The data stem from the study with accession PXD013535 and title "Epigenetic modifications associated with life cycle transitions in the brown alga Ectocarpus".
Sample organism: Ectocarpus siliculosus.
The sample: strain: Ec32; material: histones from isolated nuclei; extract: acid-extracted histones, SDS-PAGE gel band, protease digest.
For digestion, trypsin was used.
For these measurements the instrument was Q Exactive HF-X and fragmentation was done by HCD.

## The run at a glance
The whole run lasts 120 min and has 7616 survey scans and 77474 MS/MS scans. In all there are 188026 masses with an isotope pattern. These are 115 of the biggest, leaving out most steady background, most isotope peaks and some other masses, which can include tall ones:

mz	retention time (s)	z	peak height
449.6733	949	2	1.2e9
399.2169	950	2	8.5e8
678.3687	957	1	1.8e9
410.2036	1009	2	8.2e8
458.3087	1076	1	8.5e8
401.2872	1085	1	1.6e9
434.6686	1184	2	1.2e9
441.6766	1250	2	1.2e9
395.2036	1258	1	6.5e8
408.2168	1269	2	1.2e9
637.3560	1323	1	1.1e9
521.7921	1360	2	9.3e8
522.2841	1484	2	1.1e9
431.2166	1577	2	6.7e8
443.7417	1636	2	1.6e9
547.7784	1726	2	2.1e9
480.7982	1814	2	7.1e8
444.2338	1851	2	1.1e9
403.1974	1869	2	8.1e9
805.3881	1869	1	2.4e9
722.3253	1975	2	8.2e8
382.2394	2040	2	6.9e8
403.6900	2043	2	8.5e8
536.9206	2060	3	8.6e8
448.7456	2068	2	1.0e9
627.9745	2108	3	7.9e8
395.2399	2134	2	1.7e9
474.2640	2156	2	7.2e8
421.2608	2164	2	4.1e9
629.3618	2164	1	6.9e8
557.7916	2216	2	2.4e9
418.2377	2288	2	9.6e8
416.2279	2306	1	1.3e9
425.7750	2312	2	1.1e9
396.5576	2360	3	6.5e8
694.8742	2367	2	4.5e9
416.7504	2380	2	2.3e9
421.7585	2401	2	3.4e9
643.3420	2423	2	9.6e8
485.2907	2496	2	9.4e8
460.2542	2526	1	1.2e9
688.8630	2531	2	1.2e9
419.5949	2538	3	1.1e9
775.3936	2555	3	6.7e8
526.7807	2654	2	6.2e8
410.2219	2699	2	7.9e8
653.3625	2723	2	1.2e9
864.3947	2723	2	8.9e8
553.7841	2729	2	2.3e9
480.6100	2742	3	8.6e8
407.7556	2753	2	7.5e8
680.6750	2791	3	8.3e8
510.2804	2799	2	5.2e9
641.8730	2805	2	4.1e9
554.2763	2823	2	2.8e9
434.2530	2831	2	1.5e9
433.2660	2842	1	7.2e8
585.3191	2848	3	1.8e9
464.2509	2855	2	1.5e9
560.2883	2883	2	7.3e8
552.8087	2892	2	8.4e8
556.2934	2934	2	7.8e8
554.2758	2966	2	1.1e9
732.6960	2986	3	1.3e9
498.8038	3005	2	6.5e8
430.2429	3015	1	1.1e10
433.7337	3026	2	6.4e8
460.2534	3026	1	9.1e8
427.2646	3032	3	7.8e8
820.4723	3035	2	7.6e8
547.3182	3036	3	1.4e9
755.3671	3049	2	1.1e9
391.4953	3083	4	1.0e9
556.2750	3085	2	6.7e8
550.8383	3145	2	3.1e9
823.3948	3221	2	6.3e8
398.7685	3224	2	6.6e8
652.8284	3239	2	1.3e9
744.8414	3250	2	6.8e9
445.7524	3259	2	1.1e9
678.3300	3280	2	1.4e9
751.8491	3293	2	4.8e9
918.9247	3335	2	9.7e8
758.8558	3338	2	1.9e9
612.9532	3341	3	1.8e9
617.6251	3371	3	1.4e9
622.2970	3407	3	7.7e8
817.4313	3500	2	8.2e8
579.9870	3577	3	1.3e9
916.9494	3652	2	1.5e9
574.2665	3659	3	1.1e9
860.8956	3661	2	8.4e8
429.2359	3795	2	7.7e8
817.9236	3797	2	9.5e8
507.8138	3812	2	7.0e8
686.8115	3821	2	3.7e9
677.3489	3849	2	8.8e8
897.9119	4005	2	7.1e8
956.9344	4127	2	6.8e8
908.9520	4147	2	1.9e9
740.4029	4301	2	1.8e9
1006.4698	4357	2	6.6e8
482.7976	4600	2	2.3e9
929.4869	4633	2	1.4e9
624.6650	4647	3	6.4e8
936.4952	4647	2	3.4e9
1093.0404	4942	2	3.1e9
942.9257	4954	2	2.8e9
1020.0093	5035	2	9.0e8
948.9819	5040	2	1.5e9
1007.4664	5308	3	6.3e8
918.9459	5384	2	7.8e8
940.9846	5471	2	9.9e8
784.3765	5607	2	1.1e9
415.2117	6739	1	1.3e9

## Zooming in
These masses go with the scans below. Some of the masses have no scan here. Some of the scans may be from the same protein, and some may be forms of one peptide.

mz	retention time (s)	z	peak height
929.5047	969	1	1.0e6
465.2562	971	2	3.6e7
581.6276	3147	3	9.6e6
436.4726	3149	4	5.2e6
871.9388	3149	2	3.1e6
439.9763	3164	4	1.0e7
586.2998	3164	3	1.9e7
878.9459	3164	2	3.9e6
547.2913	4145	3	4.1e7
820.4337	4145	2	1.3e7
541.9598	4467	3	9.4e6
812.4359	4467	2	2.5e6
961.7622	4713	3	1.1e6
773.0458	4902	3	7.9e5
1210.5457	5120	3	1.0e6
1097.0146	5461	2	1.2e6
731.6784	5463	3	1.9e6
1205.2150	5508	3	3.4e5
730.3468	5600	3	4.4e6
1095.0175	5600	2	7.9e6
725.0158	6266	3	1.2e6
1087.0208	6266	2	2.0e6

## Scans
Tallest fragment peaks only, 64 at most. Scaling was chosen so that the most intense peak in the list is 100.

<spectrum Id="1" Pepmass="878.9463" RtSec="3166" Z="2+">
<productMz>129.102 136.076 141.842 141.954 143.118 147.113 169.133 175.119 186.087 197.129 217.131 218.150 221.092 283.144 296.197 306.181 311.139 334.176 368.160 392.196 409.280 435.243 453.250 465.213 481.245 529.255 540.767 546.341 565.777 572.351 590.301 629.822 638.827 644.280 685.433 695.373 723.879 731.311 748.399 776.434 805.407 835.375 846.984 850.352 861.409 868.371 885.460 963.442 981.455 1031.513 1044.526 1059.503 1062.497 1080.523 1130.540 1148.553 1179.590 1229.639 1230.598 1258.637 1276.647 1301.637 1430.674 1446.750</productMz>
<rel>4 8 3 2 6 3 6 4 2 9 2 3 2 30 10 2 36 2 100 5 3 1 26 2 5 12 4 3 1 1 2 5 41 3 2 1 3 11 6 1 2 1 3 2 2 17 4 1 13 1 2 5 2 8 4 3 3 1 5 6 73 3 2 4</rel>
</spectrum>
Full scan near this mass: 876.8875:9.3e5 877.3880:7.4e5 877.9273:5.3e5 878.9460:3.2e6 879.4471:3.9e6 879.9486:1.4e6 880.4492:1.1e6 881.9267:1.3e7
Best hit: FYGIPVVLHSDHC[Propionamide]AK
Estimated probability: 90%
Next best: none in contention
Annotated peaks: 129.102 y1-H2O | 136.076 imm(Y) | 147.113 y1 | 169.133 internal-PV-CO | 197.129 internal-PV | 218.150 y2 | 221.092 internal-YG | 283.144 a2 | 296.197 internal-PVV | 311.139 b2 | 334.176 internal-YGI | 368.160 b3 | 392.196 y3 | 409.280 internal-IPVV | 453.250 a4 | 481.245 b4 | 529.255 y4 | 540.767 y9 2+ | 546.341 internal-PVVLH | 590.301 y10 2+ | 629.822 y11-H2O 2+ | 638.827 y11 2+ | 644.280 y5 | 695.373 y12 2+ | 723.879 y13 2+ | 731.311 y6 | 776.434 b7 | 805.407 y14 2+ | 868.371 y7 | 963.442 y8-H2O | 981.455 y8 | 1080.523 y9 | 1179.590 y10 | 1258.637 y11-H2O | 1276.647 y11 | 1446.750 y13

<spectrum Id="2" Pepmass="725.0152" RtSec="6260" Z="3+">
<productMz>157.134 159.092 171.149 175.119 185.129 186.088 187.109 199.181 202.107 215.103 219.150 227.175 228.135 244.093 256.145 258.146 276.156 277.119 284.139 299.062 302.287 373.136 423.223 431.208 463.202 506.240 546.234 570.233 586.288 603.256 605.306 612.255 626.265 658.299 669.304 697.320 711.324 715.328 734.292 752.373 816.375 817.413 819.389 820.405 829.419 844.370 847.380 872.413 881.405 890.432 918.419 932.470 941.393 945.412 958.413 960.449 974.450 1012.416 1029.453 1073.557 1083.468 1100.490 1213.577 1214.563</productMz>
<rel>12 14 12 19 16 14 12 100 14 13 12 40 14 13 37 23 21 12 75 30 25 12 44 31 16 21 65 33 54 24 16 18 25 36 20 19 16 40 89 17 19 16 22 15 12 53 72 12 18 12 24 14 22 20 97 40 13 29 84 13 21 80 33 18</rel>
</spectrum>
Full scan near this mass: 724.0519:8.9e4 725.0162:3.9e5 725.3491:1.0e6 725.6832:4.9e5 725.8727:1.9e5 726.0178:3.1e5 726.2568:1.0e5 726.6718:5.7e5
Best hit: LLPWFDGMLAANEEYFEK
Estimated probability: 99%
Next best: none in contention
Annotated peaks: 157.134 internal-LA-CO | 159.092 imm(W) | 185.129 internal-LA | 186.088 internal-AN | 199.181 a2 | 227.175 b2 | 244.093 internal-NE | 256.145 internal-PW-CO | 258.146 y2-H2O | 276.156 y2 | 277.119 internal-FE | 284.139 internal-PW | 373.136 internal-NEE | 423.223 y3 | 431.208 internal-PWF | 546.234 internal-PWFD | 586.288 y4 | 603.256 internal-PWFDG | 697.320 y5-H2O | 715.328 y5 | 734.292 internal-PWFDGM | 829.419 b7 | 844.370 y6 | 941.393 y7-NH3 | 958.413 y7 | 1012.416 y8-NH3 | 1029.453 y8 | 1073.557 b9 | 1083.468 y9-NH3 | 1100.490 y9 | 1213.577 y10

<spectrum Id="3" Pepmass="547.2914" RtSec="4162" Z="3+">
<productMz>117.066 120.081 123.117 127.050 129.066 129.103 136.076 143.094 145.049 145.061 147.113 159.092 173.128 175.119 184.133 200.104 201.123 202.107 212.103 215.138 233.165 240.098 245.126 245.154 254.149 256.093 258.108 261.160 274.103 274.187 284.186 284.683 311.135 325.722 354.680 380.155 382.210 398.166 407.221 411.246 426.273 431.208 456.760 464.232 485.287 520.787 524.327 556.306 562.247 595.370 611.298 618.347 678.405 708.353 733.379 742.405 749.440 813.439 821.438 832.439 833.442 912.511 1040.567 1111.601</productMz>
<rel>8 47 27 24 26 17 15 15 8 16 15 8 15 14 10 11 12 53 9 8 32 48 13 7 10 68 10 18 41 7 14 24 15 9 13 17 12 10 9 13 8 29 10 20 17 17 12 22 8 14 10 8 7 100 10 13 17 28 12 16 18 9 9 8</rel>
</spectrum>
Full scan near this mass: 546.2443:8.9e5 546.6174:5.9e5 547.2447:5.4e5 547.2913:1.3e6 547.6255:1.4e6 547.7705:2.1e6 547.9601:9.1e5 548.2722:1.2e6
Best hit: EQASIAGAVAM[Oxidation]ALHVR
Estimated probability: 99%
Next best: none in contention
Annotated peaks: 175.119 y1 | 200.104 internal-AGA | 240.098 b2-H2O | 258.108 b2 | 274.187 y2 | 311.135 b3-H2O | 398.166 b4-H2O | 407.221 y7 2+ | 411.246 y3 | 456.760 y8 2+ | 520.787 y10 2+ | 524.327 y4 | 556.306 y11 2+ | 595.370 y5 | 678.405 y6-CH4SO | 733.379 b15 2+ | 742.405 y6 | 749.440 y7-CH4SO | 813.439 y7 | 912.511 y8 | 1040.567 y10 | 1111.601 y11

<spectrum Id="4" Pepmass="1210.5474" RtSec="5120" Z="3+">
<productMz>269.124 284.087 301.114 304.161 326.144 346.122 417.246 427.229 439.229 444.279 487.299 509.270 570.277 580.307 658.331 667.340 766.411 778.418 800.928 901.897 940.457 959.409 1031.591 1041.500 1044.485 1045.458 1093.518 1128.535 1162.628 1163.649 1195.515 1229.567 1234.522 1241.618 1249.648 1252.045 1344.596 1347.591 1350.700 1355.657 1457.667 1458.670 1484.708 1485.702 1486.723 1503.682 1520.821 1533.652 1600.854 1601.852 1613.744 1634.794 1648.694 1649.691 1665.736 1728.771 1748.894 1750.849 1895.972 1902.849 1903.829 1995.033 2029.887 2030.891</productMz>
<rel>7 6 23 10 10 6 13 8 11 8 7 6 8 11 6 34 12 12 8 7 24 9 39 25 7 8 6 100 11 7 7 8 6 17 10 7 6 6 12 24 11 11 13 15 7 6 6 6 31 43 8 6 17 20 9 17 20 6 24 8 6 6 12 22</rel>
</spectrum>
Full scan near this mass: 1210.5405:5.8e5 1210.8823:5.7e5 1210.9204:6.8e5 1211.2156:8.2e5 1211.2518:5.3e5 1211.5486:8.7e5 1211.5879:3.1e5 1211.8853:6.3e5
Best hit: NGEPLFSSHM[Oxidation]LDLSEEVDEENISTC[Propionamide]VSYLER
Estimated probability: 75%
Next best: NGEPLFSSH[Oxidation]MLDLSEEVDEENISTC[Propionamide]VSYLER (confidence 10%); NGEP[Oxidation]LFSSHMLDLSEEVDEENISTC[Propionamide]VSYLER (confidence 5%)
These differ only in where the modification sits.
Annotated peaks, assuming the first: 284.087 b3-NH3 | 301.114 b3 | 304.161 y2 | 346.122 internal-SEE | 417.246 y3 | 580.307 y4 | 667.340 y5 | 766.411 y6 | 901.897 b16 2+ | 940.457 y7 | 1041.500 y8 | 1128.535 y9 | 1229.567 b11 | 1241.618 y10 | 1344.596 b12 | 1355.657 y11 | 1457.667 b13 | 1458.670 b13 13C | 1484.708 y12 | 1485.702 y12 13C | 1613.744 y13 | 1728.771 y14

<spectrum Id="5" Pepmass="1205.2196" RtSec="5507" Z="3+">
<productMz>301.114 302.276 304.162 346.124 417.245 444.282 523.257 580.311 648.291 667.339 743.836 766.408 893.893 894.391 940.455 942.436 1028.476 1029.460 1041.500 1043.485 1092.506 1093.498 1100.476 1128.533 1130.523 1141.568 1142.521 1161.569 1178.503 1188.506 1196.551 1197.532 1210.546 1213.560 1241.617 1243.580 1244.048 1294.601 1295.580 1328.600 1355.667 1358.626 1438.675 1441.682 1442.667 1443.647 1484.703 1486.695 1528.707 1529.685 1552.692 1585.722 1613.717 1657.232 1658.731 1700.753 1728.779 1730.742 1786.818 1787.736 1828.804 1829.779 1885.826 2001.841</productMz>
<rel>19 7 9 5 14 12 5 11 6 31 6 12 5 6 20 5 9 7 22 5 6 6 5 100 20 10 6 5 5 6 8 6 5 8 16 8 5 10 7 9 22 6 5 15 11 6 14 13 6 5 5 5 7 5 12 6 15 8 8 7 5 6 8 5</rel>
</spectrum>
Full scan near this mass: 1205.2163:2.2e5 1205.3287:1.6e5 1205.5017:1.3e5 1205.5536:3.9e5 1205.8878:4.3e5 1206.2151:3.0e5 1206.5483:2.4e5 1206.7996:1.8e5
Best hit: NGEPLFSSHMLDLSEEVDEENISTC[Propionamide]VSYLER
Estimated probability: 90%
Next best: none in contention
Annotated peaks: 301.114 b3 | 304.162 y2 | 346.124 internal-SEE | 417.245 y3 | 580.311 y4 | 667.339 y5 | 766.408 y6 | 893.893 b16 2+ | 894.391 b16 2+ 13C | 940.455 y7 | 1041.500 y8 | 1043.485 y17 2+ | 1100.476 b10 | 1128.533 y9 | 1178.503 b21-NH3 2+ | 1196.551 b11-NH3 | 1213.560 b11 | 1241.617 y10 | 1243.580 b22 2+ | 1328.600 b12 | 1355.667 y11 | 1441.682 b13 | 1484.703 y12 | 1528.707 b14 | 1613.717 y13 | 1728.779 y14 | 1786.818 b16

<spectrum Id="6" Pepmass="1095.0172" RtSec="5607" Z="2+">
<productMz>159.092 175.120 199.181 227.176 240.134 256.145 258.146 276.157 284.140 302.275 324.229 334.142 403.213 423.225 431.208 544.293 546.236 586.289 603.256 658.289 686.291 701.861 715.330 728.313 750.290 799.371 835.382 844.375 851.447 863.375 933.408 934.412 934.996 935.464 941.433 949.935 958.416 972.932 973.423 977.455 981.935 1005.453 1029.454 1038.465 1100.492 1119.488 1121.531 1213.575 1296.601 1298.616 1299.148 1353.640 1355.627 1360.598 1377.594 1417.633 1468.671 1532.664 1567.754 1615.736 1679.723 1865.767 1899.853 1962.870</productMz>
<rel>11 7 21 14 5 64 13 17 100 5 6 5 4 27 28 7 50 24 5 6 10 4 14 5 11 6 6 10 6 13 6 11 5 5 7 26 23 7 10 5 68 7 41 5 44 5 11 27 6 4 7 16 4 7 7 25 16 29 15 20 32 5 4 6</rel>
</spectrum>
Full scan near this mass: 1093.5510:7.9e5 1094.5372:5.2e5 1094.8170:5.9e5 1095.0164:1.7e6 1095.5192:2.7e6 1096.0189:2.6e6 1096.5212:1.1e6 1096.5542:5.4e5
Relative to scan 2, the neutral mass is about 16.00 Da heavier. Shared peaks include scan 2's y3, y4, y5, y6, y7, y8, y9 and y10.
Best hit: LLPWFDGM[Oxidation]LAANEEYFEK
Estimated probability: 99%
Next best: none in contention
Annotated peaks: 159.092 imm(W) | 199.181 a2 | 227.176 b2 | 256.145 internal-PW-CO | 258.146 y2-H2O | 276.157 y2 | 284.140 internal-PW | 324.229 b3 | 423.225 y3 | 431.208 internal-PWF | 544.293 internal-LPWF | 546.236 internal-PWFD | 586.289 y4 | 603.256 internal-PWFDG | 715.330 y5 | 750.290 internal-PWFDGM[Oxidation] | 844.375 y6 | 933.408 y15 2+ | 949.935 y16-CH4SO 2+ | 958.416 y7 | 972.932 y16-H2O 2+ | 973.423 y16-NH3 2+ | 981.935 y16 2+ | 1029.454 y8 | 1100.492 y9 | 1213.575 y10 | 1353.640 y12-CH4SO | 1417.633 y12 | 1468.671 y13-CH4SO | 1532.664 y13 | 1615.736 y14-CH4SO | 1679.723 y14 | 1962.870 y16

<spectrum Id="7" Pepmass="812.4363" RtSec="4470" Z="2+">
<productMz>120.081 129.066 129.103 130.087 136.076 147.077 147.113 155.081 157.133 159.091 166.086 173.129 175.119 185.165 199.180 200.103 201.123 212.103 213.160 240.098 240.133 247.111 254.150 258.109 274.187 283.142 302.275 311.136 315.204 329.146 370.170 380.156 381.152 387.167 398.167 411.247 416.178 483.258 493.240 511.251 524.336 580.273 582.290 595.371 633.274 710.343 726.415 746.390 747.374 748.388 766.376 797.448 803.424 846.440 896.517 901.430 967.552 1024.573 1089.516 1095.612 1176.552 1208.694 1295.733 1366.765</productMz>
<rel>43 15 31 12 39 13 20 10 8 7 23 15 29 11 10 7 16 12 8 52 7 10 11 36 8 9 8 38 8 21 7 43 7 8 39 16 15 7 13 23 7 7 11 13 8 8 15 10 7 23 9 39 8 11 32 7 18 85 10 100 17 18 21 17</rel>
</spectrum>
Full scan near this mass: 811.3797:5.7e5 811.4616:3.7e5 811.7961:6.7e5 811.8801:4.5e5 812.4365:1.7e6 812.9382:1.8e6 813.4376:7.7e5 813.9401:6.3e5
Compared with scan 3, this peptide measures about 15.99 Da lighter. The peaks in common include scan 3's b2, y1, y2, y3, y4 and y5. Shifted by that mass: that scan's y6 to 726.415, y7 to 797.448, y8 to 896.517, y10 to 1024.573, y11 to 1095.612.
Best hit: EQASIAGAVAMALHVR
Estimated probability: 99%
Next best: none in contention
Annotated peaks: 129.066 internal-AG | 173.129 internal-SI-CO | 175.119 y1 | 200.103 internal-QA | 201.123 internal-SI | 240.098 b2-H2O | 258.109 b2 | 274.187 y2 | 311.136 b3-H2O | 329.146 b3 | 398.167 b4-H2O | 411.247 y3 | 416.178 b4 | 511.251 b5-H2O | 524.336 y4 | 582.290 b6-H2O | 595.371 y5 | 710.343 b8-H2O | 726.415 y6 | 797.448 y7 | 803.424 prec-H2O 2+ | 896.517 y8 | 967.552 y9 | 1024.573 y10 | 1095.612 y11 | 1208.694 y12 | 1295.733 y13 | 1366.765 y14

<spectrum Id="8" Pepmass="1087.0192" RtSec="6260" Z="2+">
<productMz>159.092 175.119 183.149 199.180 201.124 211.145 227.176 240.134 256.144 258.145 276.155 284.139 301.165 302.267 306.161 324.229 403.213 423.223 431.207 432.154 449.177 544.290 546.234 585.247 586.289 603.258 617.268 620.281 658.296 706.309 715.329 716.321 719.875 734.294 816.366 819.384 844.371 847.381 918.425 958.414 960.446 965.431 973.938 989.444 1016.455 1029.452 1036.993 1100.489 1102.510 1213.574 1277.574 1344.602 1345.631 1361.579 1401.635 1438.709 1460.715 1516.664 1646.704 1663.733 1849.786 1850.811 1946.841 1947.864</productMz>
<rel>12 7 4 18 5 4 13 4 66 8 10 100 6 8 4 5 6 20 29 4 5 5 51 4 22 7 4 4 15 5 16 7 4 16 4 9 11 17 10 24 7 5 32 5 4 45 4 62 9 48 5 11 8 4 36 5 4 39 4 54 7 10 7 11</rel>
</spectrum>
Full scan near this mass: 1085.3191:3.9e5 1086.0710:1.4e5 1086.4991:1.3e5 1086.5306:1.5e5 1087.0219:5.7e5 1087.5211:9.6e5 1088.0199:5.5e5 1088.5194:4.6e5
Same neutral mass as scan 2, in a different charge state and at about the same time. Recurring here: that scan's y3, y4, y5, y6, y7, y8, y9 and y10.
Best hit: LLPWFDGMLAANEEYFEK
Estimated probability: 99%
Next best: none in contention
Annotated peaks: 159.092 imm(W) | 183.149 internal-LP-CO | 199.180 a2 | 211.145 internal-LP | 227.176 b2 | 256.144 internal-PW-CO | 258.145 y2-H2O | 276.155 y2 | 284.139 internal-PW | 324.229 b3 | 423.223 y3 | 431.207 internal-PWF | 544.290 internal-LPWF | 546.234 internal-PWFD | 586.289 y4 | 603.258 internal-PWFDG | 715.329 y5 | 734.294 internal-PWFDGM | 844.371 y6 | 958.414 y7 | 965.431 y16-NH3 2+ | 973.938 y16 2+ | 1029.452 y8 | 1100.489 y9 | 1213.574 y10 | 1344.602 y11 | 1401.635 y12 | 1516.664 y13 | 1646.704 y14-NH3 | 1663.733 y14 | 1946.841 y16

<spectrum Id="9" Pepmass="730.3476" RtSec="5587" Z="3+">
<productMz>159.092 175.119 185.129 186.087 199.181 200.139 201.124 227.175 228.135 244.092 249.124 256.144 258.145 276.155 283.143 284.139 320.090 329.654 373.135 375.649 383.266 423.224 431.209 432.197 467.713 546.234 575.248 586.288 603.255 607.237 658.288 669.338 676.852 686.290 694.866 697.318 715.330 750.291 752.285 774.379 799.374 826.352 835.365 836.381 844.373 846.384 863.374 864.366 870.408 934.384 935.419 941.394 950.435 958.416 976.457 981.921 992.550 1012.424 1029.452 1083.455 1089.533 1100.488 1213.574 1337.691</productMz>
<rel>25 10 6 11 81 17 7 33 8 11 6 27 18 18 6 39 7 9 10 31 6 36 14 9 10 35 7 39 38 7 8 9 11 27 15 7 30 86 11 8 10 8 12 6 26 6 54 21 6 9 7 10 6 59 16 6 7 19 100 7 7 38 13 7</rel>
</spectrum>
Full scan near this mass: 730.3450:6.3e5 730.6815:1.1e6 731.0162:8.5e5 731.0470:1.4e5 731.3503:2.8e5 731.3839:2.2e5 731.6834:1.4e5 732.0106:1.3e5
The same neutral mass as scan 6, at another charge and at about the same time. Shared peaks include scan 6's y3, y4, y5, y6, y7, y8, y9 and y10.
Best hit: LLPWFDGM[Oxidation]LAANEEYFEK
Estimated probability: 99%
Next best: none in contention
Annotated peaks: 159.092 imm(W) | 185.129 internal-LA | 186.087 internal-AN | 199.181 a2 | 227.175 b2 | 244.092 internal-NE | 256.144 internal-PW-CO | 258.145 y2-H2O | 276.155 y2 | 284.139 internal-PW | 320.090 internal-DGM[Oxidation] | 373.135 internal-NEE | 423.224 y3 | 431.209 internal-PWF | 546.234 internal-PWFD | 586.288 y4 | 603.255 internal-PWFDG | 697.318 y5-H2O | 715.330 y5 | 750.291 internal-PWFDGM[Oxidation] | 844.373 y6 | 941.394 y7-NH3 | 958.416 y7 | 976.457 b8 | 1012.424 y8-NH3 | 1029.452 y8 | 1083.455 y9-NH3 | 1100.488 y9 | 1213.574 y10

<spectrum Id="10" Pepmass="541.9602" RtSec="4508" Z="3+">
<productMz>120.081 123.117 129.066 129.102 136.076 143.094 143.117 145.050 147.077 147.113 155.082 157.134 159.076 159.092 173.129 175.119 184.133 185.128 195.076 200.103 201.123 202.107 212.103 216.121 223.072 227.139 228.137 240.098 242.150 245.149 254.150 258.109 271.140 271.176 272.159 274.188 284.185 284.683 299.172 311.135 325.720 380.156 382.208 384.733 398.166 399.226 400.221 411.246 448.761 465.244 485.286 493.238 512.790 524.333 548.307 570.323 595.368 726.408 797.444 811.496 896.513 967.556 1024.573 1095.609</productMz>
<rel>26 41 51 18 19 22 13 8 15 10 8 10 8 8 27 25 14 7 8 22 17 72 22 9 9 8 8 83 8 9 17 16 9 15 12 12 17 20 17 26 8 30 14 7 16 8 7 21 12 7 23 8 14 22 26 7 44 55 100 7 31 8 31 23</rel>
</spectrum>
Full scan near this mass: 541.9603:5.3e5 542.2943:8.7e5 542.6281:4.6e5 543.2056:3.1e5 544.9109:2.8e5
Same neutral mass as scan 7, at another charge. The peaks in common include that scan's y4, y5, y6, y7, y8, y9, y10 and y11.
Best hit: EQASIAGAVAMALHVR
Estimated probability: 99%
Next best: none in contention
Annotated peaks: 129.066 internal-AG | 157.134 internal-IA-CO | 159.076 internal-AS | 173.129 internal-SI-CO | 175.119 y1 | 185.128 internal-IA | 200.103 internal-QA | 201.123 internal-SI | 228.137 internal-GAV | 240.098 b2-H2O | 242.150 internal-IAG | 254.150 internal-ASI-H2O | 258.109 b2 | 272.159 internal-ASI | 274.188 y2 | 299.172 internal-AGAV | 311.135 b3-H2O | 398.166 b4-H2O | 399.226 y7 2+ | 400.221 internal-QASI | 411.246 y3 | 448.761 y8 2+ | 512.790 y10 2+ | 524.333 y4 | 548.307 y11 2+ | 595.368 y5 | 726.408 y6 | 797.444 y7 | 896.513 y8 | 967.556 y9 | 1024.573 y10 | 1095.609 y11

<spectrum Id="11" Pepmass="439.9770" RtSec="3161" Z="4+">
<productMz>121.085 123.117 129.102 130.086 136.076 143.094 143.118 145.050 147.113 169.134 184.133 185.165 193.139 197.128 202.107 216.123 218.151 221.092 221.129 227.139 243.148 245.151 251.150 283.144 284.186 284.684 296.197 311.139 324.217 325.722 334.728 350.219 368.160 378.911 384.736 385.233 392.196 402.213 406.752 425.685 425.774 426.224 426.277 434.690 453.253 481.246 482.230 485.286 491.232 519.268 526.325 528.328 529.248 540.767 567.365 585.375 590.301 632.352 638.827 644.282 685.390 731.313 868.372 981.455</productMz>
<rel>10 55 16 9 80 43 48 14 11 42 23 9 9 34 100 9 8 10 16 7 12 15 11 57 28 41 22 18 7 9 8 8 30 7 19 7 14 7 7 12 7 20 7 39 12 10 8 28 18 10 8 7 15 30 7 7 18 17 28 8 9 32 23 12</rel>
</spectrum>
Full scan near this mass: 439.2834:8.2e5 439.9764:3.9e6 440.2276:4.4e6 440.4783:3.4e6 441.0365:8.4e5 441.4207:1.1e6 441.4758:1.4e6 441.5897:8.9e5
Same neutral mass as scan 1, in a different charge state and at about the same time. Shared peaks include that scan's y3, y5, y6, y7, y8, y9 2+, y10 2+ and y11 2+.
Best hit: FYGIPVVLHSDHC[Propionamide]AK
Estimated probability: 90%
Next best: none in contention
Annotated peaks: 129.102 y1-H2O | 130.086 y1-NH3 | 136.076 imm(Y) | 147.113 y1 | 218.151 y2 | 283.144 a2 | 296.197 internal-PVV | 311.139 b2 | 350.219 internal-VLH | 368.160 b3 | 392.196 y3 | 425.685 y7-H2O 2+ | 426.224 y11 3+ | 434.690 y7 2+ | 453.253 a4 | 481.246 b4 | 482.230 y8-H2O 2+ | 491.232 y8 2+ | 540.767 y9 2+ | 590.301 y10 2+ | 638.827 y11 2+ | 644.282 y5 | 731.313 y6 | 868.372 y7 | 981.455 y8

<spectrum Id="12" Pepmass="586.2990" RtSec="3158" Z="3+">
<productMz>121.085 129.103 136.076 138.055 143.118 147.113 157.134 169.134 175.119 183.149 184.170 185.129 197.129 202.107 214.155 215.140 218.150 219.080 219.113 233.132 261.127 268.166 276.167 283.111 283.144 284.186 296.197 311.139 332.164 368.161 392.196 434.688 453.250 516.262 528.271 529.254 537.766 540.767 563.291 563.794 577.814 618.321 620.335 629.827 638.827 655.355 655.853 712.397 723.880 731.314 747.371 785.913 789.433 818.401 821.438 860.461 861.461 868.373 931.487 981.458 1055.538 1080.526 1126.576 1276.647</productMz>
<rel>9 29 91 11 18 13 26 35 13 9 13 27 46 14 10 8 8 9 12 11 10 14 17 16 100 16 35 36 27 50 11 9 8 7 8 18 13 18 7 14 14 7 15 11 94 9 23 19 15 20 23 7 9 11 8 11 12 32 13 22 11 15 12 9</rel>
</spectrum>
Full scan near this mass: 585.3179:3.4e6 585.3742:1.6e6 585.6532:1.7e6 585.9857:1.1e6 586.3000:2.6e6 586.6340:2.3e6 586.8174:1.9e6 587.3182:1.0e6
The same neutral mass as scan 1, at another charge and at about the same time. Shared peaks include that scan's y6, y7, y8, y9, y9 2+, y11, y11 2+ and y13 2+.
Best hit: FYGIPVVLHSDHC[Propionamide]AK
Estimated probability: 90%
Next best: none in contention
Annotated peaks: 129.103 y1-H2O | 136.076 imm(Y) | 147.113 y1 | 169.134 internal-PV-CO | 197.129 internal-PV | 218.150 y2 | 268.166 internal-GIP | 283.144 a2 | 296.197 internal-PVV | 311.139 b2 | 368.161 b3 | 392.196 y3 | 434.688 y7 2+ | 529.254 y4 | 540.767 y9 2+ | 629.827 y11-H2O 2+ | 638.827 y11 2+ | 723.880 y13 2+ | 731.314 y6 | 868.373 y7 | 981.458 y8 | 1080.526 y9 | 1276.647 y11

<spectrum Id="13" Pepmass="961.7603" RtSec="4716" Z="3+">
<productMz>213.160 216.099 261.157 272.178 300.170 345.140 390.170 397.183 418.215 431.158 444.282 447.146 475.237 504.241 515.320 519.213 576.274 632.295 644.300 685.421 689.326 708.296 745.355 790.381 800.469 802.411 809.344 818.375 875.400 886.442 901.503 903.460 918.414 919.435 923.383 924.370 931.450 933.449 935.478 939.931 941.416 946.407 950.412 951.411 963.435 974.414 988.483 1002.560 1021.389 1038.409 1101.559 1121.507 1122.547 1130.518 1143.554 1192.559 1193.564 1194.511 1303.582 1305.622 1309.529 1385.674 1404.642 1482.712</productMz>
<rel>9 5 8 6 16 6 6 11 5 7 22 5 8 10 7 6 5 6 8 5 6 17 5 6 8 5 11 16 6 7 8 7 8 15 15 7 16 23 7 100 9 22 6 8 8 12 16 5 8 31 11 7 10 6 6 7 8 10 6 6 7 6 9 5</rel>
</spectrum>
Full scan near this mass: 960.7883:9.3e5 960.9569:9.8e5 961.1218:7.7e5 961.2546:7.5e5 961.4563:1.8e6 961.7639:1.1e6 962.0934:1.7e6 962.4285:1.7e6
Best hit: IWLEM[Oxidation]EIGITGGEEDGVDNTGM[Oxidation]DQNK
Estimated probability: 99%
Next best: none in contention
Annotated peaks: 216.099 internal-TGG | 261.157 y2 | 272.178 a2 | 300.170 b2 | 345.140 internal-TGGE | 390.170 internal-LEM[Oxidation] | 504.241 y4 | 519.213 internal-LEM[Oxidation]E | 644.300 y6-CH4SO | 689.326 b5 | 708.296 y6 | 790.381 a6 | 809.344 y7 | 818.375 b6 | 903.460 a7 | 923.383 y8 | 931.450 b7 | 974.414 y9-CH4SO | 988.483 b8 | 1021.389 y9-NH3 | 1038.409 y9 | 1101.559 b9 | 1194.511 y11 | 1309.529 y12

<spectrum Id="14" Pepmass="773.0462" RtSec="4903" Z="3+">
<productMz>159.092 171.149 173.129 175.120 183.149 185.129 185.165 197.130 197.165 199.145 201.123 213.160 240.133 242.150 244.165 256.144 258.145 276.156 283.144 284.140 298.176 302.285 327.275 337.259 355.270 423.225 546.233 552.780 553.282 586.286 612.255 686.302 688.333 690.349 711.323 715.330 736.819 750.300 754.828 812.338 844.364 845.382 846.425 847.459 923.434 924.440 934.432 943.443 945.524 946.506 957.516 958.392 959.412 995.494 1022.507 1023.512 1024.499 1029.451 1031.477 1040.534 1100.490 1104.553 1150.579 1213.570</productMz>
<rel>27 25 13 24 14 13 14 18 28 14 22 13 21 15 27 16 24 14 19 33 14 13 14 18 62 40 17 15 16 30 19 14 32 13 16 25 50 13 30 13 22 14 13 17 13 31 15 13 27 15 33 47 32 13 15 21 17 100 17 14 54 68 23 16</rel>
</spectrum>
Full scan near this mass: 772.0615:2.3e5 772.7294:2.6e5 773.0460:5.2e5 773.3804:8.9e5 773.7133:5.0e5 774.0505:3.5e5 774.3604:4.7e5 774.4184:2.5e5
Against scan 9, the neutral mass is about 128.10 Da heavier. Shared peaks include scan 9's y2, y3, y4, y5, y6, y8, y9 and y10. Shifted by that mass: scan 9's b2 to 355.270 (b3 here), b8 to 1104.553 (b9 here).
Best hit: KLLPWFDGM[Oxidation]LAANEEYFEK
Estimated probability: 99%
Next best: none in contention
Annotated peaks: 159.092 imm(W) | 258.145 y2-H2O | 276.156 y2 | 327.275 a3 | 337.259 b3-H2O | 355.270 b3 | 423.225 y3 | 546.233 internal-PWFD | 552.780 b9 2+ | 553.282 b9 2+ 13C | 586.286 y4 | 715.330 y5 | 844.364 y6 | 957.516 b8 | 1029.451 y8 | 1100.490 y9 | 1104.553 b9 | 1213.570 y10

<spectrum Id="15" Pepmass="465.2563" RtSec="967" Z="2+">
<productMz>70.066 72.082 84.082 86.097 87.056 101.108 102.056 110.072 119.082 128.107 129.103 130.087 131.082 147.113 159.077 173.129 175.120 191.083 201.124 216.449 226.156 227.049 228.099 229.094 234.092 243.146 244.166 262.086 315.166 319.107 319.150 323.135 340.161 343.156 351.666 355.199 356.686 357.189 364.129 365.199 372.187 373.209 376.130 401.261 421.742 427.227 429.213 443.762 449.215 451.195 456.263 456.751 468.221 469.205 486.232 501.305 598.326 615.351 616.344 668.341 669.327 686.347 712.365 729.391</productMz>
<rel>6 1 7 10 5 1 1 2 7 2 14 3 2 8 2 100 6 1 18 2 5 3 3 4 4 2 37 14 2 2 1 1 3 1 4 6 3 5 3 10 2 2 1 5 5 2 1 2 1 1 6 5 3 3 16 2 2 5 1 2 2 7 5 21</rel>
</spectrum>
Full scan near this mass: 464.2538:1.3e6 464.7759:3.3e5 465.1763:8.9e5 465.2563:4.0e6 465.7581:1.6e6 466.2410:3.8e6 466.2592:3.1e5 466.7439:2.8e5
Best hit: SINNKEPK
Estimated probability: 99%
Next best: none in contention
Annotated peaks: 70.066 imm(P) | 84.082 imm(K-NH3) | 86.097 imm(L/I) | 87.056 imm(N) | 101.108 imm(K) | 102.056 imm(E) | 129.103 y1-H2O | 130.087 y1-NH3 | 147.113 y1 | 173.129 a2 | 201.124 b2 | 226.156 y2-H2O | 229.094 internal-NN | 243.146 internal-NK | 244.166 y2 | 315.166 b3 | 355.199 y3-H2O | 356.686 y6-NH3 2+ | 357.189 internal-NNK | 365.199 y6 2+ | 372.187 internal-NKE | 373.209 y3 | 421.742 y7 2+ | 429.213 b4 | 486.232 internal-NNKE | 501.305 y4 | 598.326 y5-NH3 | 615.351 y5 | 668.341 b6-H2O | 669.327 b6-NH3 | 686.347 b6 | 712.365 y6-NH3 | 729.391 y6

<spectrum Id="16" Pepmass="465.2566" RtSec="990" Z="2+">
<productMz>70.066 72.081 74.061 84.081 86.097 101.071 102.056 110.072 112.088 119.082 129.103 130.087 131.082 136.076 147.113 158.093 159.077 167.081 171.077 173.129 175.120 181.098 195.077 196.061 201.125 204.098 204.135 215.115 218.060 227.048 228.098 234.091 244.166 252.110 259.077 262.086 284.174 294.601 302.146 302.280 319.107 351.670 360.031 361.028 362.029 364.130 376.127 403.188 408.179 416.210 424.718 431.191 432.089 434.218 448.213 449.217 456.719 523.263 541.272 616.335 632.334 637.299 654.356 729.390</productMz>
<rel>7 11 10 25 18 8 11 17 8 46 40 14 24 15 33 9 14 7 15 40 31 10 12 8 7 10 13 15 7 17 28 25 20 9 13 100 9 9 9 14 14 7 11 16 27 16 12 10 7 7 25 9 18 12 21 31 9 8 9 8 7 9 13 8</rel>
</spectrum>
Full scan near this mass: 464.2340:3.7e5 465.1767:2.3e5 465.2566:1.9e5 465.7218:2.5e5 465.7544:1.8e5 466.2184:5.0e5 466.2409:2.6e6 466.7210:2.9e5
The same precursor as scan 15 and at about the same time. Shared peaks include scan 15's b2, y1, y2 and y6.
Best hit: SINNKEPK
Estimated probability: 80%
Next best: none in contention
Annotated peaks: 70.066 imm(P) | 84.081 imm(K-NH3) | 86.097 imm(L/I) | 102.056 imm(E) | 129.103 y1-H2O | 130.087 y1-NH3 | 147.113 y1 | 173.129 a2 | 201.125 b2 | 244.166 y2 | 729.390 y6

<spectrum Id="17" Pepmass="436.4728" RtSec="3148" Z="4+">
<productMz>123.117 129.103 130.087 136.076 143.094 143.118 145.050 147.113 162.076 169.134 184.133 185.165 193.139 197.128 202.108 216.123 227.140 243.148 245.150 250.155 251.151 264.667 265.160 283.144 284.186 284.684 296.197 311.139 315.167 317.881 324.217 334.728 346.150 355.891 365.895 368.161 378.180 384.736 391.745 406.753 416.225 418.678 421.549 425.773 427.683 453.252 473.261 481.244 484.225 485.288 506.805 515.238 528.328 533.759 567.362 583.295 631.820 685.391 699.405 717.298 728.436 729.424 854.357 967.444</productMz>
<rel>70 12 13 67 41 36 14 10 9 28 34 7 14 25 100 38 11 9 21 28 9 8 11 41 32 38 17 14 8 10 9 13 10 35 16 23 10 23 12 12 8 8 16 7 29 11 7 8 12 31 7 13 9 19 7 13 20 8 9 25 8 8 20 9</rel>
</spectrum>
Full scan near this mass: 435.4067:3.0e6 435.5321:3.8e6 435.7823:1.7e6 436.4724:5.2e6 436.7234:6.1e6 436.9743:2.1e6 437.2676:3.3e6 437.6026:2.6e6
Compared with scan 12, this peptide measures about 14.01 Da lighter. Shared peaks include that scan's b2, b3 and y1. Moved by the same mass, divided by the ion's charge: that scan's y3 to 378.180, y4 to 515.238, y6 to 717.298, y7 to 854.357, y7 2+ to 427.683.
Best hit: FYGIPVVLHSDHC[Carbamidomethyl]AK
Estimated probability: 99%
Next best: none in contention
Annotated peaks: 129.103 y1-H2O | 130.087 y1-NH3 | 136.076 imm(Y) | 147.113 y1 | 283.144 a2 | 296.197 internal-PVV | 311.139 b2 | 368.161 b3 | 378.180 y3 | 418.678 y7-H2O 2+ | 421.549 y11 3+ | 427.683 y7 2+ | 453.252 a4 | 481.244 b4 | 484.225 y8 2+ | 515.238 y4 | 533.759 y9 2+ | 583.295 y10 2+ | 631.820 y11 2+ | 717.298 y6 | 854.357 y7 | 967.444 y8

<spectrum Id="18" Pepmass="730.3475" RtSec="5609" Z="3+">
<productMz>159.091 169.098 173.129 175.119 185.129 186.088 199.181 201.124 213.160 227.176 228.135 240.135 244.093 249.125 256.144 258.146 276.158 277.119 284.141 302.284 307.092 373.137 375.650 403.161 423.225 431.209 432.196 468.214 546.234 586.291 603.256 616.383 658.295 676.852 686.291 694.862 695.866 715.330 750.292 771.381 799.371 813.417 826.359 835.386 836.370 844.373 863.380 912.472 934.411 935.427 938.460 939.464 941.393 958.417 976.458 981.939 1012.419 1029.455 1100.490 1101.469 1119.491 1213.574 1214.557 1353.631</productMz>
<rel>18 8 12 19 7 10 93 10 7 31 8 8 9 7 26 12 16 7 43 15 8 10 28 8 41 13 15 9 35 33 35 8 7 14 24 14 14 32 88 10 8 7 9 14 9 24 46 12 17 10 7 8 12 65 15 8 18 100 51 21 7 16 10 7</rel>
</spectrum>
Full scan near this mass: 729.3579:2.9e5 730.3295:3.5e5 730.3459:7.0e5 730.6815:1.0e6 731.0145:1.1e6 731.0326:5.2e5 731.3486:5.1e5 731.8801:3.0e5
The same precursor as scan 9 and at about the same time. The peaks in common include that scan's y3, y4, y5, y6, y7, y8, y9 and y10.
Best hit: LLPWFDGM[Oxidation]LAANEEYFEK
Estimated probability: 99%
Next best: none in contention
Annotated peaks: 159.091 imm(W) | 185.129 internal-LA | 186.088 internal-AN | 199.181 a2 | 227.176 b2 | 244.093 internal-NE | 249.125 internal-FE-CO | 256.144 internal-PW-CO | 258.146 y2-H2O | 276.158 y2 | 277.119 internal-FE | 284.141 internal-PW | 373.137 internal-NEE | 423.225 y3 | 431.209 internal-PWF | 546.234 internal-PWFD | 586.291 y4 | 603.256 internal-PWFDG | 715.330 y5 | 750.292 internal-PWFDGM[Oxidation] | 826.359 y6-H2O | 844.373 y6 | 941.393 y7-NH3 | 958.417 y7 | 976.458 b8 | 981.939 y16 2+ | 1012.419 y8-NH3 | 1029.455 y8 | 1100.490 y9 | 1213.574 y10 | 1353.631 y12-CH4SO

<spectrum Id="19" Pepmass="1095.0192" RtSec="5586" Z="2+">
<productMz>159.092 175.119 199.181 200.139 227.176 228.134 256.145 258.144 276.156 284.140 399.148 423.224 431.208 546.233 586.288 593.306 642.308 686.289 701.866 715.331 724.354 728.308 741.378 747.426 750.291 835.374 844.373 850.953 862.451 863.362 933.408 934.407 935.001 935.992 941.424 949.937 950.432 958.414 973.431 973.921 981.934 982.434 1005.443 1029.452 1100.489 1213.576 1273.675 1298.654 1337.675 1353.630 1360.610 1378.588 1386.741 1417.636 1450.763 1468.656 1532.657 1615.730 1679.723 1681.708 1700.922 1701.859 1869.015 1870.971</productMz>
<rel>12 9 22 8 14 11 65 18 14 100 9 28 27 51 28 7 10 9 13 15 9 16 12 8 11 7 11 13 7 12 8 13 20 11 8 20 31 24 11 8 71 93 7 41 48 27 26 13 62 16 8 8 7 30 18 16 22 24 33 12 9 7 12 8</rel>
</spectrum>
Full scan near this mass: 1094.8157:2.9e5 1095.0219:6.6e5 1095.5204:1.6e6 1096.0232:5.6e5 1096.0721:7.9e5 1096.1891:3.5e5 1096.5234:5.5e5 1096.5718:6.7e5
Same neutral mass as scan 9, in a different charge state and at about the same time. Recurring here: that scan's y3, y4, y5, y6, y7, y8, y9 and y10.
Best hit: LLPWFDGM[Oxidation]LAANEEYFEK
Estimated probability: 99%
Next best: none in contention
Annotated peaks: 159.092 imm(W) | 199.181 a2 | 227.176 b2 | 258.144 y2-H2O | 276.156 y2 | 423.224 y3 | 431.208 internal-PWF | 546.233 internal-PWFD | 586.288 y4 | 715.331 y5 | 750.291 internal-PWFDGM[Oxidation] | 844.373 y6 | 933.408 y15 2+ | 949.937 y16-CH4SO 2+ | 950.432 y16-CH4SO 2+ 13C | 958.414 y7 | 981.934 y16 2+ | 982.434 y16 2+ 13C | 1029.452 y8 | 1100.489 y9 | 1213.576 y10 | 1353.630 y12-CH4SO | 1360.610 y11 | 1417.636 y12 | 1468.656 y13-CH4SO | 1532.657 y13 | 1615.730 y14-CH4SO | 1679.723 y14

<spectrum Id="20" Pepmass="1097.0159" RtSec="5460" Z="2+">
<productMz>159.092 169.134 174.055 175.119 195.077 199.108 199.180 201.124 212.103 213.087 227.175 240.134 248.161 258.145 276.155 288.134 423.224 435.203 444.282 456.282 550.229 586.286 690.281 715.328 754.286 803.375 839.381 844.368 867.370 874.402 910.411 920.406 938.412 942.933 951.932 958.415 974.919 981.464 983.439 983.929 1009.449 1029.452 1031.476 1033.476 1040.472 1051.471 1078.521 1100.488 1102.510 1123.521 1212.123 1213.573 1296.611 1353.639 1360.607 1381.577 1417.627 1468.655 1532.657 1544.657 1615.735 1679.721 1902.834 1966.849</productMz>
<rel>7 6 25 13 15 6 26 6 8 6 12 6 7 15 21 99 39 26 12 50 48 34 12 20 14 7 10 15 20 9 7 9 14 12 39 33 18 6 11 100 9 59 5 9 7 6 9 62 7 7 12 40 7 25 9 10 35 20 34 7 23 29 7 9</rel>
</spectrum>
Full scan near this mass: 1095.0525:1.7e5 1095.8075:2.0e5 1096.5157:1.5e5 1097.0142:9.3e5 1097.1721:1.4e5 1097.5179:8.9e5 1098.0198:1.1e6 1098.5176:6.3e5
Relative to scan 19, the neutral mass is about 3.99 Da heavier. Shared peaks include scan 19's y7, y8, y9, y10, y11, y12, y13 and y14. Shifted by that mass, divided by the ion's charge: scan 19's y16 2+ to 983.929.
Best hit: LLPW[Trp->Kynurenin]FDGM[Oxidation]LAANEEYFEK
Estimated probability: 90%
Next best: none in contention
Annotated peaks: 159.092 imm(W) | 199.180 a2 | 227.175 b2 | 258.145 y2-H2O | 276.155 y2 | 288.134 internal-PW[Trp->Kynurenin] | 423.224 y3 | 435.203 internal-PW[Trp->Kynurenin]F | 550.229 internal-PW[Trp->Kynurenin]FD | 586.286 y4 | 715.328 y5 | 754.286 internal-PW[Trp->Kynurenin]FDGM[Oxidation] | 844.368 y6 | 951.932 y16-CH4SO 2+ | 958.415 y7 | 974.919 y16-H2O 2+ | 983.929 y16 2+ | 1029.452 y8 | 1040.472 y17 2+ | 1100.488 y9 | 1213.573 y10 | 1296.611 y11-CH4SO | 1353.639 y12-CH4SO | 1360.607 y11 | 1417.627 y12 | 1468.655 y13-CH4SO | 1532.657 y13 | 1615.735 y14-CH4SO | 1679.721 y14 | 1966.849 y16

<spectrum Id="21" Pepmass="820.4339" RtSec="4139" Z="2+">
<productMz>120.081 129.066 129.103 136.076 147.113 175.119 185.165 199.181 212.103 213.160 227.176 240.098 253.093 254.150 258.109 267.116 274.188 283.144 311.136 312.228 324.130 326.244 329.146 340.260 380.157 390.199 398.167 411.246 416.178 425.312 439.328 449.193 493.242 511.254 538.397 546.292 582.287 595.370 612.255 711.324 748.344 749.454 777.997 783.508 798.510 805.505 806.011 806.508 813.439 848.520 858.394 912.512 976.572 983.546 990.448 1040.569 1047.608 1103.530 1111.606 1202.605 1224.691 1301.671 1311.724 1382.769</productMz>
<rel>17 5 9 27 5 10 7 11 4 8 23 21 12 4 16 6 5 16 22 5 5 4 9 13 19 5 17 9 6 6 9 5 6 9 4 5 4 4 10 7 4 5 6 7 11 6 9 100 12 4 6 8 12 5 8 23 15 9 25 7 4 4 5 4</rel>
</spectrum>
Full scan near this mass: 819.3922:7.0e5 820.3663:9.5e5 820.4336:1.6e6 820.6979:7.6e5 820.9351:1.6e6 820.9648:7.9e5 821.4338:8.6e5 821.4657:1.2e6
Same neutral mass as scan 3, in a different charge state and at about the same time. The peaks in common include scan 3's y1, y2, y3, y5, y7, y8, y10 and y11.
Best hit: EQASIAGAVAM[Oxidation]ALHVR
Estimated probability: 99%
Next best: none in contention
Annotated peaks: 175.119 y1 | 240.098 b2-H2O | 258.109 b2 | 274.188 y2 | 311.136 b3-H2O | 329.146 b3 | 398.167 b4-H2O | 411.246 y3 | 416.178 b4 | 511.254 b5-H2O | 582.287 b6-H2O | 595.370 y5 | 813.439 y7 | 912.512 y8 | 976.572 y10-CH4SO | 983.546 y9 | 1040.569 y10 | 1047.608 y11-CH4SO | 1111.606 y11 | 1224.691 y12 | 1311.724 y13 | 1382.769 y14
Probable co-eluting peptide: IIIVVINQSDGVDAGK [z=2] - 147.113 y1 | 227.176 b2 | 340.260 b3 | 390.199 y4 | 439.328 b4 | 538.397 b5 | 546.292 y6 | 748.344 y8 | 990.448 y10 | 1103.530 y11 | 1202.605 y12 | 1301.671 y13

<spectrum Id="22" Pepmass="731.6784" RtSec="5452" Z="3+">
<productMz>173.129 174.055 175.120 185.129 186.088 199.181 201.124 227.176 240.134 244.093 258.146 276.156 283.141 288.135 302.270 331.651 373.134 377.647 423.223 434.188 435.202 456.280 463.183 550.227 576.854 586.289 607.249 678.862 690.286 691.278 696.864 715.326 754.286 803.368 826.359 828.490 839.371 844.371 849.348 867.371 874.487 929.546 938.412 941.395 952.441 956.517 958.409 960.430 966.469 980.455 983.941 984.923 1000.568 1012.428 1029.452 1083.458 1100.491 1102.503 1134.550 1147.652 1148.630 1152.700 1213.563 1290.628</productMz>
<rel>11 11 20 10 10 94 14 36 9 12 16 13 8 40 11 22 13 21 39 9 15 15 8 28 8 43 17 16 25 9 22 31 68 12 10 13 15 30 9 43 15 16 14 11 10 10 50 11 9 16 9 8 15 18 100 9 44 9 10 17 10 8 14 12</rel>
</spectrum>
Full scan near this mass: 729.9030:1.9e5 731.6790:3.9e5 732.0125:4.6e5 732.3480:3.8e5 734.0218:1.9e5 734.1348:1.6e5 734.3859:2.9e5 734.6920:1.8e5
Same neutral mass as scan 20, in a different charge state and at about the same time. The peaks in common include that scan's y3, y4, y5, y6, y7, y8, y9 and y10.
Best hit: LLPW[Trp->Kynurenin]FDGM[Oxidation]LAANEEYFEK
Estimated probability: 75%
Next best: LLP[Oxidation]W[Trp->Kynurenin]FDGMLAANEEYFEK (confidence 5%)
These differ only in where the modification sits.
Annotated peaks, assuming the first: 185.129 internal-LA | 186.088 internal-AN | 199.181 a2 | 227.176 b2 | 244.093 internal-NE | 258.146 y2-H2O | 276.156 y2 | 288.135 internal-PW[Trp->Kynurenin] | 373.134 internal-NEE | 423.223 y3 | 435.202 internal-PW[Trp->Kynurenin]F | 550.227 internal-PW[Trp->Kynurenin]FD | 586.289 y4 | 607.249 internal-PW[Trp->Kynurenin]FDG | 715.326 y5 | 754.286 internal-PW[Trp->Kynurenin]FDGM[Oxidation] | 826.359 y6-H2O | 844.371 y6 | 941.395 y7-NH3 | 958.409 y7 | 980.455 b8 | 1012.428 y8-NH3 | 1029.452 y8 | 1083.458 y9-NH3 | 1100.491 y9 | 1213.563 y10

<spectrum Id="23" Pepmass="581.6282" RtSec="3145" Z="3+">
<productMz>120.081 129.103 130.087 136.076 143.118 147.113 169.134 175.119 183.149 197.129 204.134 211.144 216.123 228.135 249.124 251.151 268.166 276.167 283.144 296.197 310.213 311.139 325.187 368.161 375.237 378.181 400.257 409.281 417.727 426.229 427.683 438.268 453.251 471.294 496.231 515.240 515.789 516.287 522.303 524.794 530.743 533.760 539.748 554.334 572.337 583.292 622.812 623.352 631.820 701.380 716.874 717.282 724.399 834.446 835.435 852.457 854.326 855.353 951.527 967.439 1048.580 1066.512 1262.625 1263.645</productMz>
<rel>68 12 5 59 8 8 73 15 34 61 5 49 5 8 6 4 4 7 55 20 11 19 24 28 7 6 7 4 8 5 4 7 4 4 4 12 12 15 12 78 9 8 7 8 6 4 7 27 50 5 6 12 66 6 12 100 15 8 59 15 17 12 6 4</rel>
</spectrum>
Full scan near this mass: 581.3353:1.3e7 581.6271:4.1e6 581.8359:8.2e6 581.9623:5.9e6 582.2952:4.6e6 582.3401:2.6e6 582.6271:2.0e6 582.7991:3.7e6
Same neutral mass as scan 17, at another charge and at about the same time. Shared peaks include scan 17's y1, y3, y4, y7 2+, y8, y9 2+, y10 2+ and y11 2+.
Best hit: FYGIPVVLHSDHC[Carbamidomethyl]AK
Estimated probability: 99%
Next best: none in contention
Annotated peaks: 120.081 imm(F) | 129.103 y1-H2O | 130.087 y1-NH3 | 136.076 imm(Y) | 147.113 y1 | 268.166 internal-GIP | 283.144 a2 | 296.197 internal-PVV | 310.213 internal-IPV | 311.139 b2 | 368.161 b3 | 378.181 y3 | 409.281 internal-IPVV | 427.683 y7 2+ | 515.240 y4 | 533.760 y9 2+ | 583.292 y10 2+ | 622.812 y11-H2O 2+ | 631.820 y11 2+ | 716.874 y13 2+ | 967.439 y8 | 1066.512 y9 | 1262.625 y11

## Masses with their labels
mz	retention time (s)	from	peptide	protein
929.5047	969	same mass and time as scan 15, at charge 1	SINNKEPK	fructose-bisphosphate aldolase (D7FJY2)
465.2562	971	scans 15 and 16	SINNKEPK	fructose-bisphosphate aldolase (D7FJY2)
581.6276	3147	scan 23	FYGIPVVLHSDHC[Carbamidomethyl]AK	fructose-bisphosphate aldolase (D7FJY2)
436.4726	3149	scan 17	FYGIPVVLHSDHC[Carbamidomethyl]AK	fructose-bisphosphate aldolase (D7FJY2)
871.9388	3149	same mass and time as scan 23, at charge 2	FYGIPVVLHSDHC[Carbamidomethyl]AK	fructose-bisphosphate aldolase (D7FJY2)
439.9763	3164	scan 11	FYGIPVVLHSDHC[Propionamide]AK	fructose-bisphosphate aldolase (D7FJY2)
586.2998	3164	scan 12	FYGIPVVLHSDHC[Propionamide]AK	fructose-bisphosphate aldolase (D7FJY2)
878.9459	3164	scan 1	FYGIPVVLHSDHC[Propionamide]AK	fructose-bisphosphate aldolase (D7FJY2)
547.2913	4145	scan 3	EQASIAGAVAM[Oxidation]ALHVR	fructose-bisphosphate aldolase (D7FJY2)
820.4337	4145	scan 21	EQASIAGAVAM[Oxidation]ALHVR	fructose-bisphosphate aldolase (D7FJY2)
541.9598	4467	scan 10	EQASIAGAVAMALHVR	fructose-bisphosphate aldolase (D7FJY2)
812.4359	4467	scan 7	EQASIAGAVAMALHVR	fructose-bisphosphate aldolase (D7FJY2)
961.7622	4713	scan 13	IWLEM[Oxidation]EIGITGGEEDGVDNTGM[Oxidation]DQNK	fructose-bisphosphate aldolase (D7FJY2)
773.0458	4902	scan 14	KLLPWFDGM[Oxidation]LAANEEYFEK	fructose-bisphosphate aldolase (D7FJY2)
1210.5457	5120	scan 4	NGEPLFSSHM[Oxidation]LDLSEEVDEENISTC[Propionamide]VSYLER (site uncertain)	fructose-bisphosphate aldolase (D7FJY2)
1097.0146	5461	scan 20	LLPW[Trp->Kynurenin]FDGM[Oxidation]LAANEEYFEK	fructose-bisphosphate aldolase (D7FJY2)
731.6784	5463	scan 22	LLPW[Trp->Kynurenin]FDGM[Oxidation]LAANEEYFEK (site uncertain)	fructose-bisphosphate aldolase (D7FJY2)
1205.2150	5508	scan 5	NGEPLFSSHMLDLSEEVDEENISTC[Propionamide]VSYLER	fructose-bisphosphate aldolase (D7FJY2)
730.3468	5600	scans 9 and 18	LLPWFDGM[Oxidation]LAANEEYFEK	fructose-bisphosphate aldolase (D7FJY2)
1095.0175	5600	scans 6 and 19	LLPWFDGM[Oxidation]LAANEEYFEK	fructose-bisphosphate aldolase (D7FJY2)
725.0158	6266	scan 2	LLPWFDGMLAANEEYFEK	fructose-bisphosphate aldolase (D7FJY2)
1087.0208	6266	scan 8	LLPWFDGMLAANEEYFEK	fructose-bisphosphate aldolase (D7FJY2)

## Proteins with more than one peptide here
- Scans 1, 2, 3, 4, 5, 6, 7, 8, 9, 10, 11, 12, 13, 14, 15, 17, 18, 19, 20, 21, 22 and 23: 7 peptides of fructose-bisphosphate aldolase (Esi_0138_0072, D7FJY2). These scans cover residues 27-50, 55-119 and 125-150 of its 320 residues. Scan 16 may belong here too.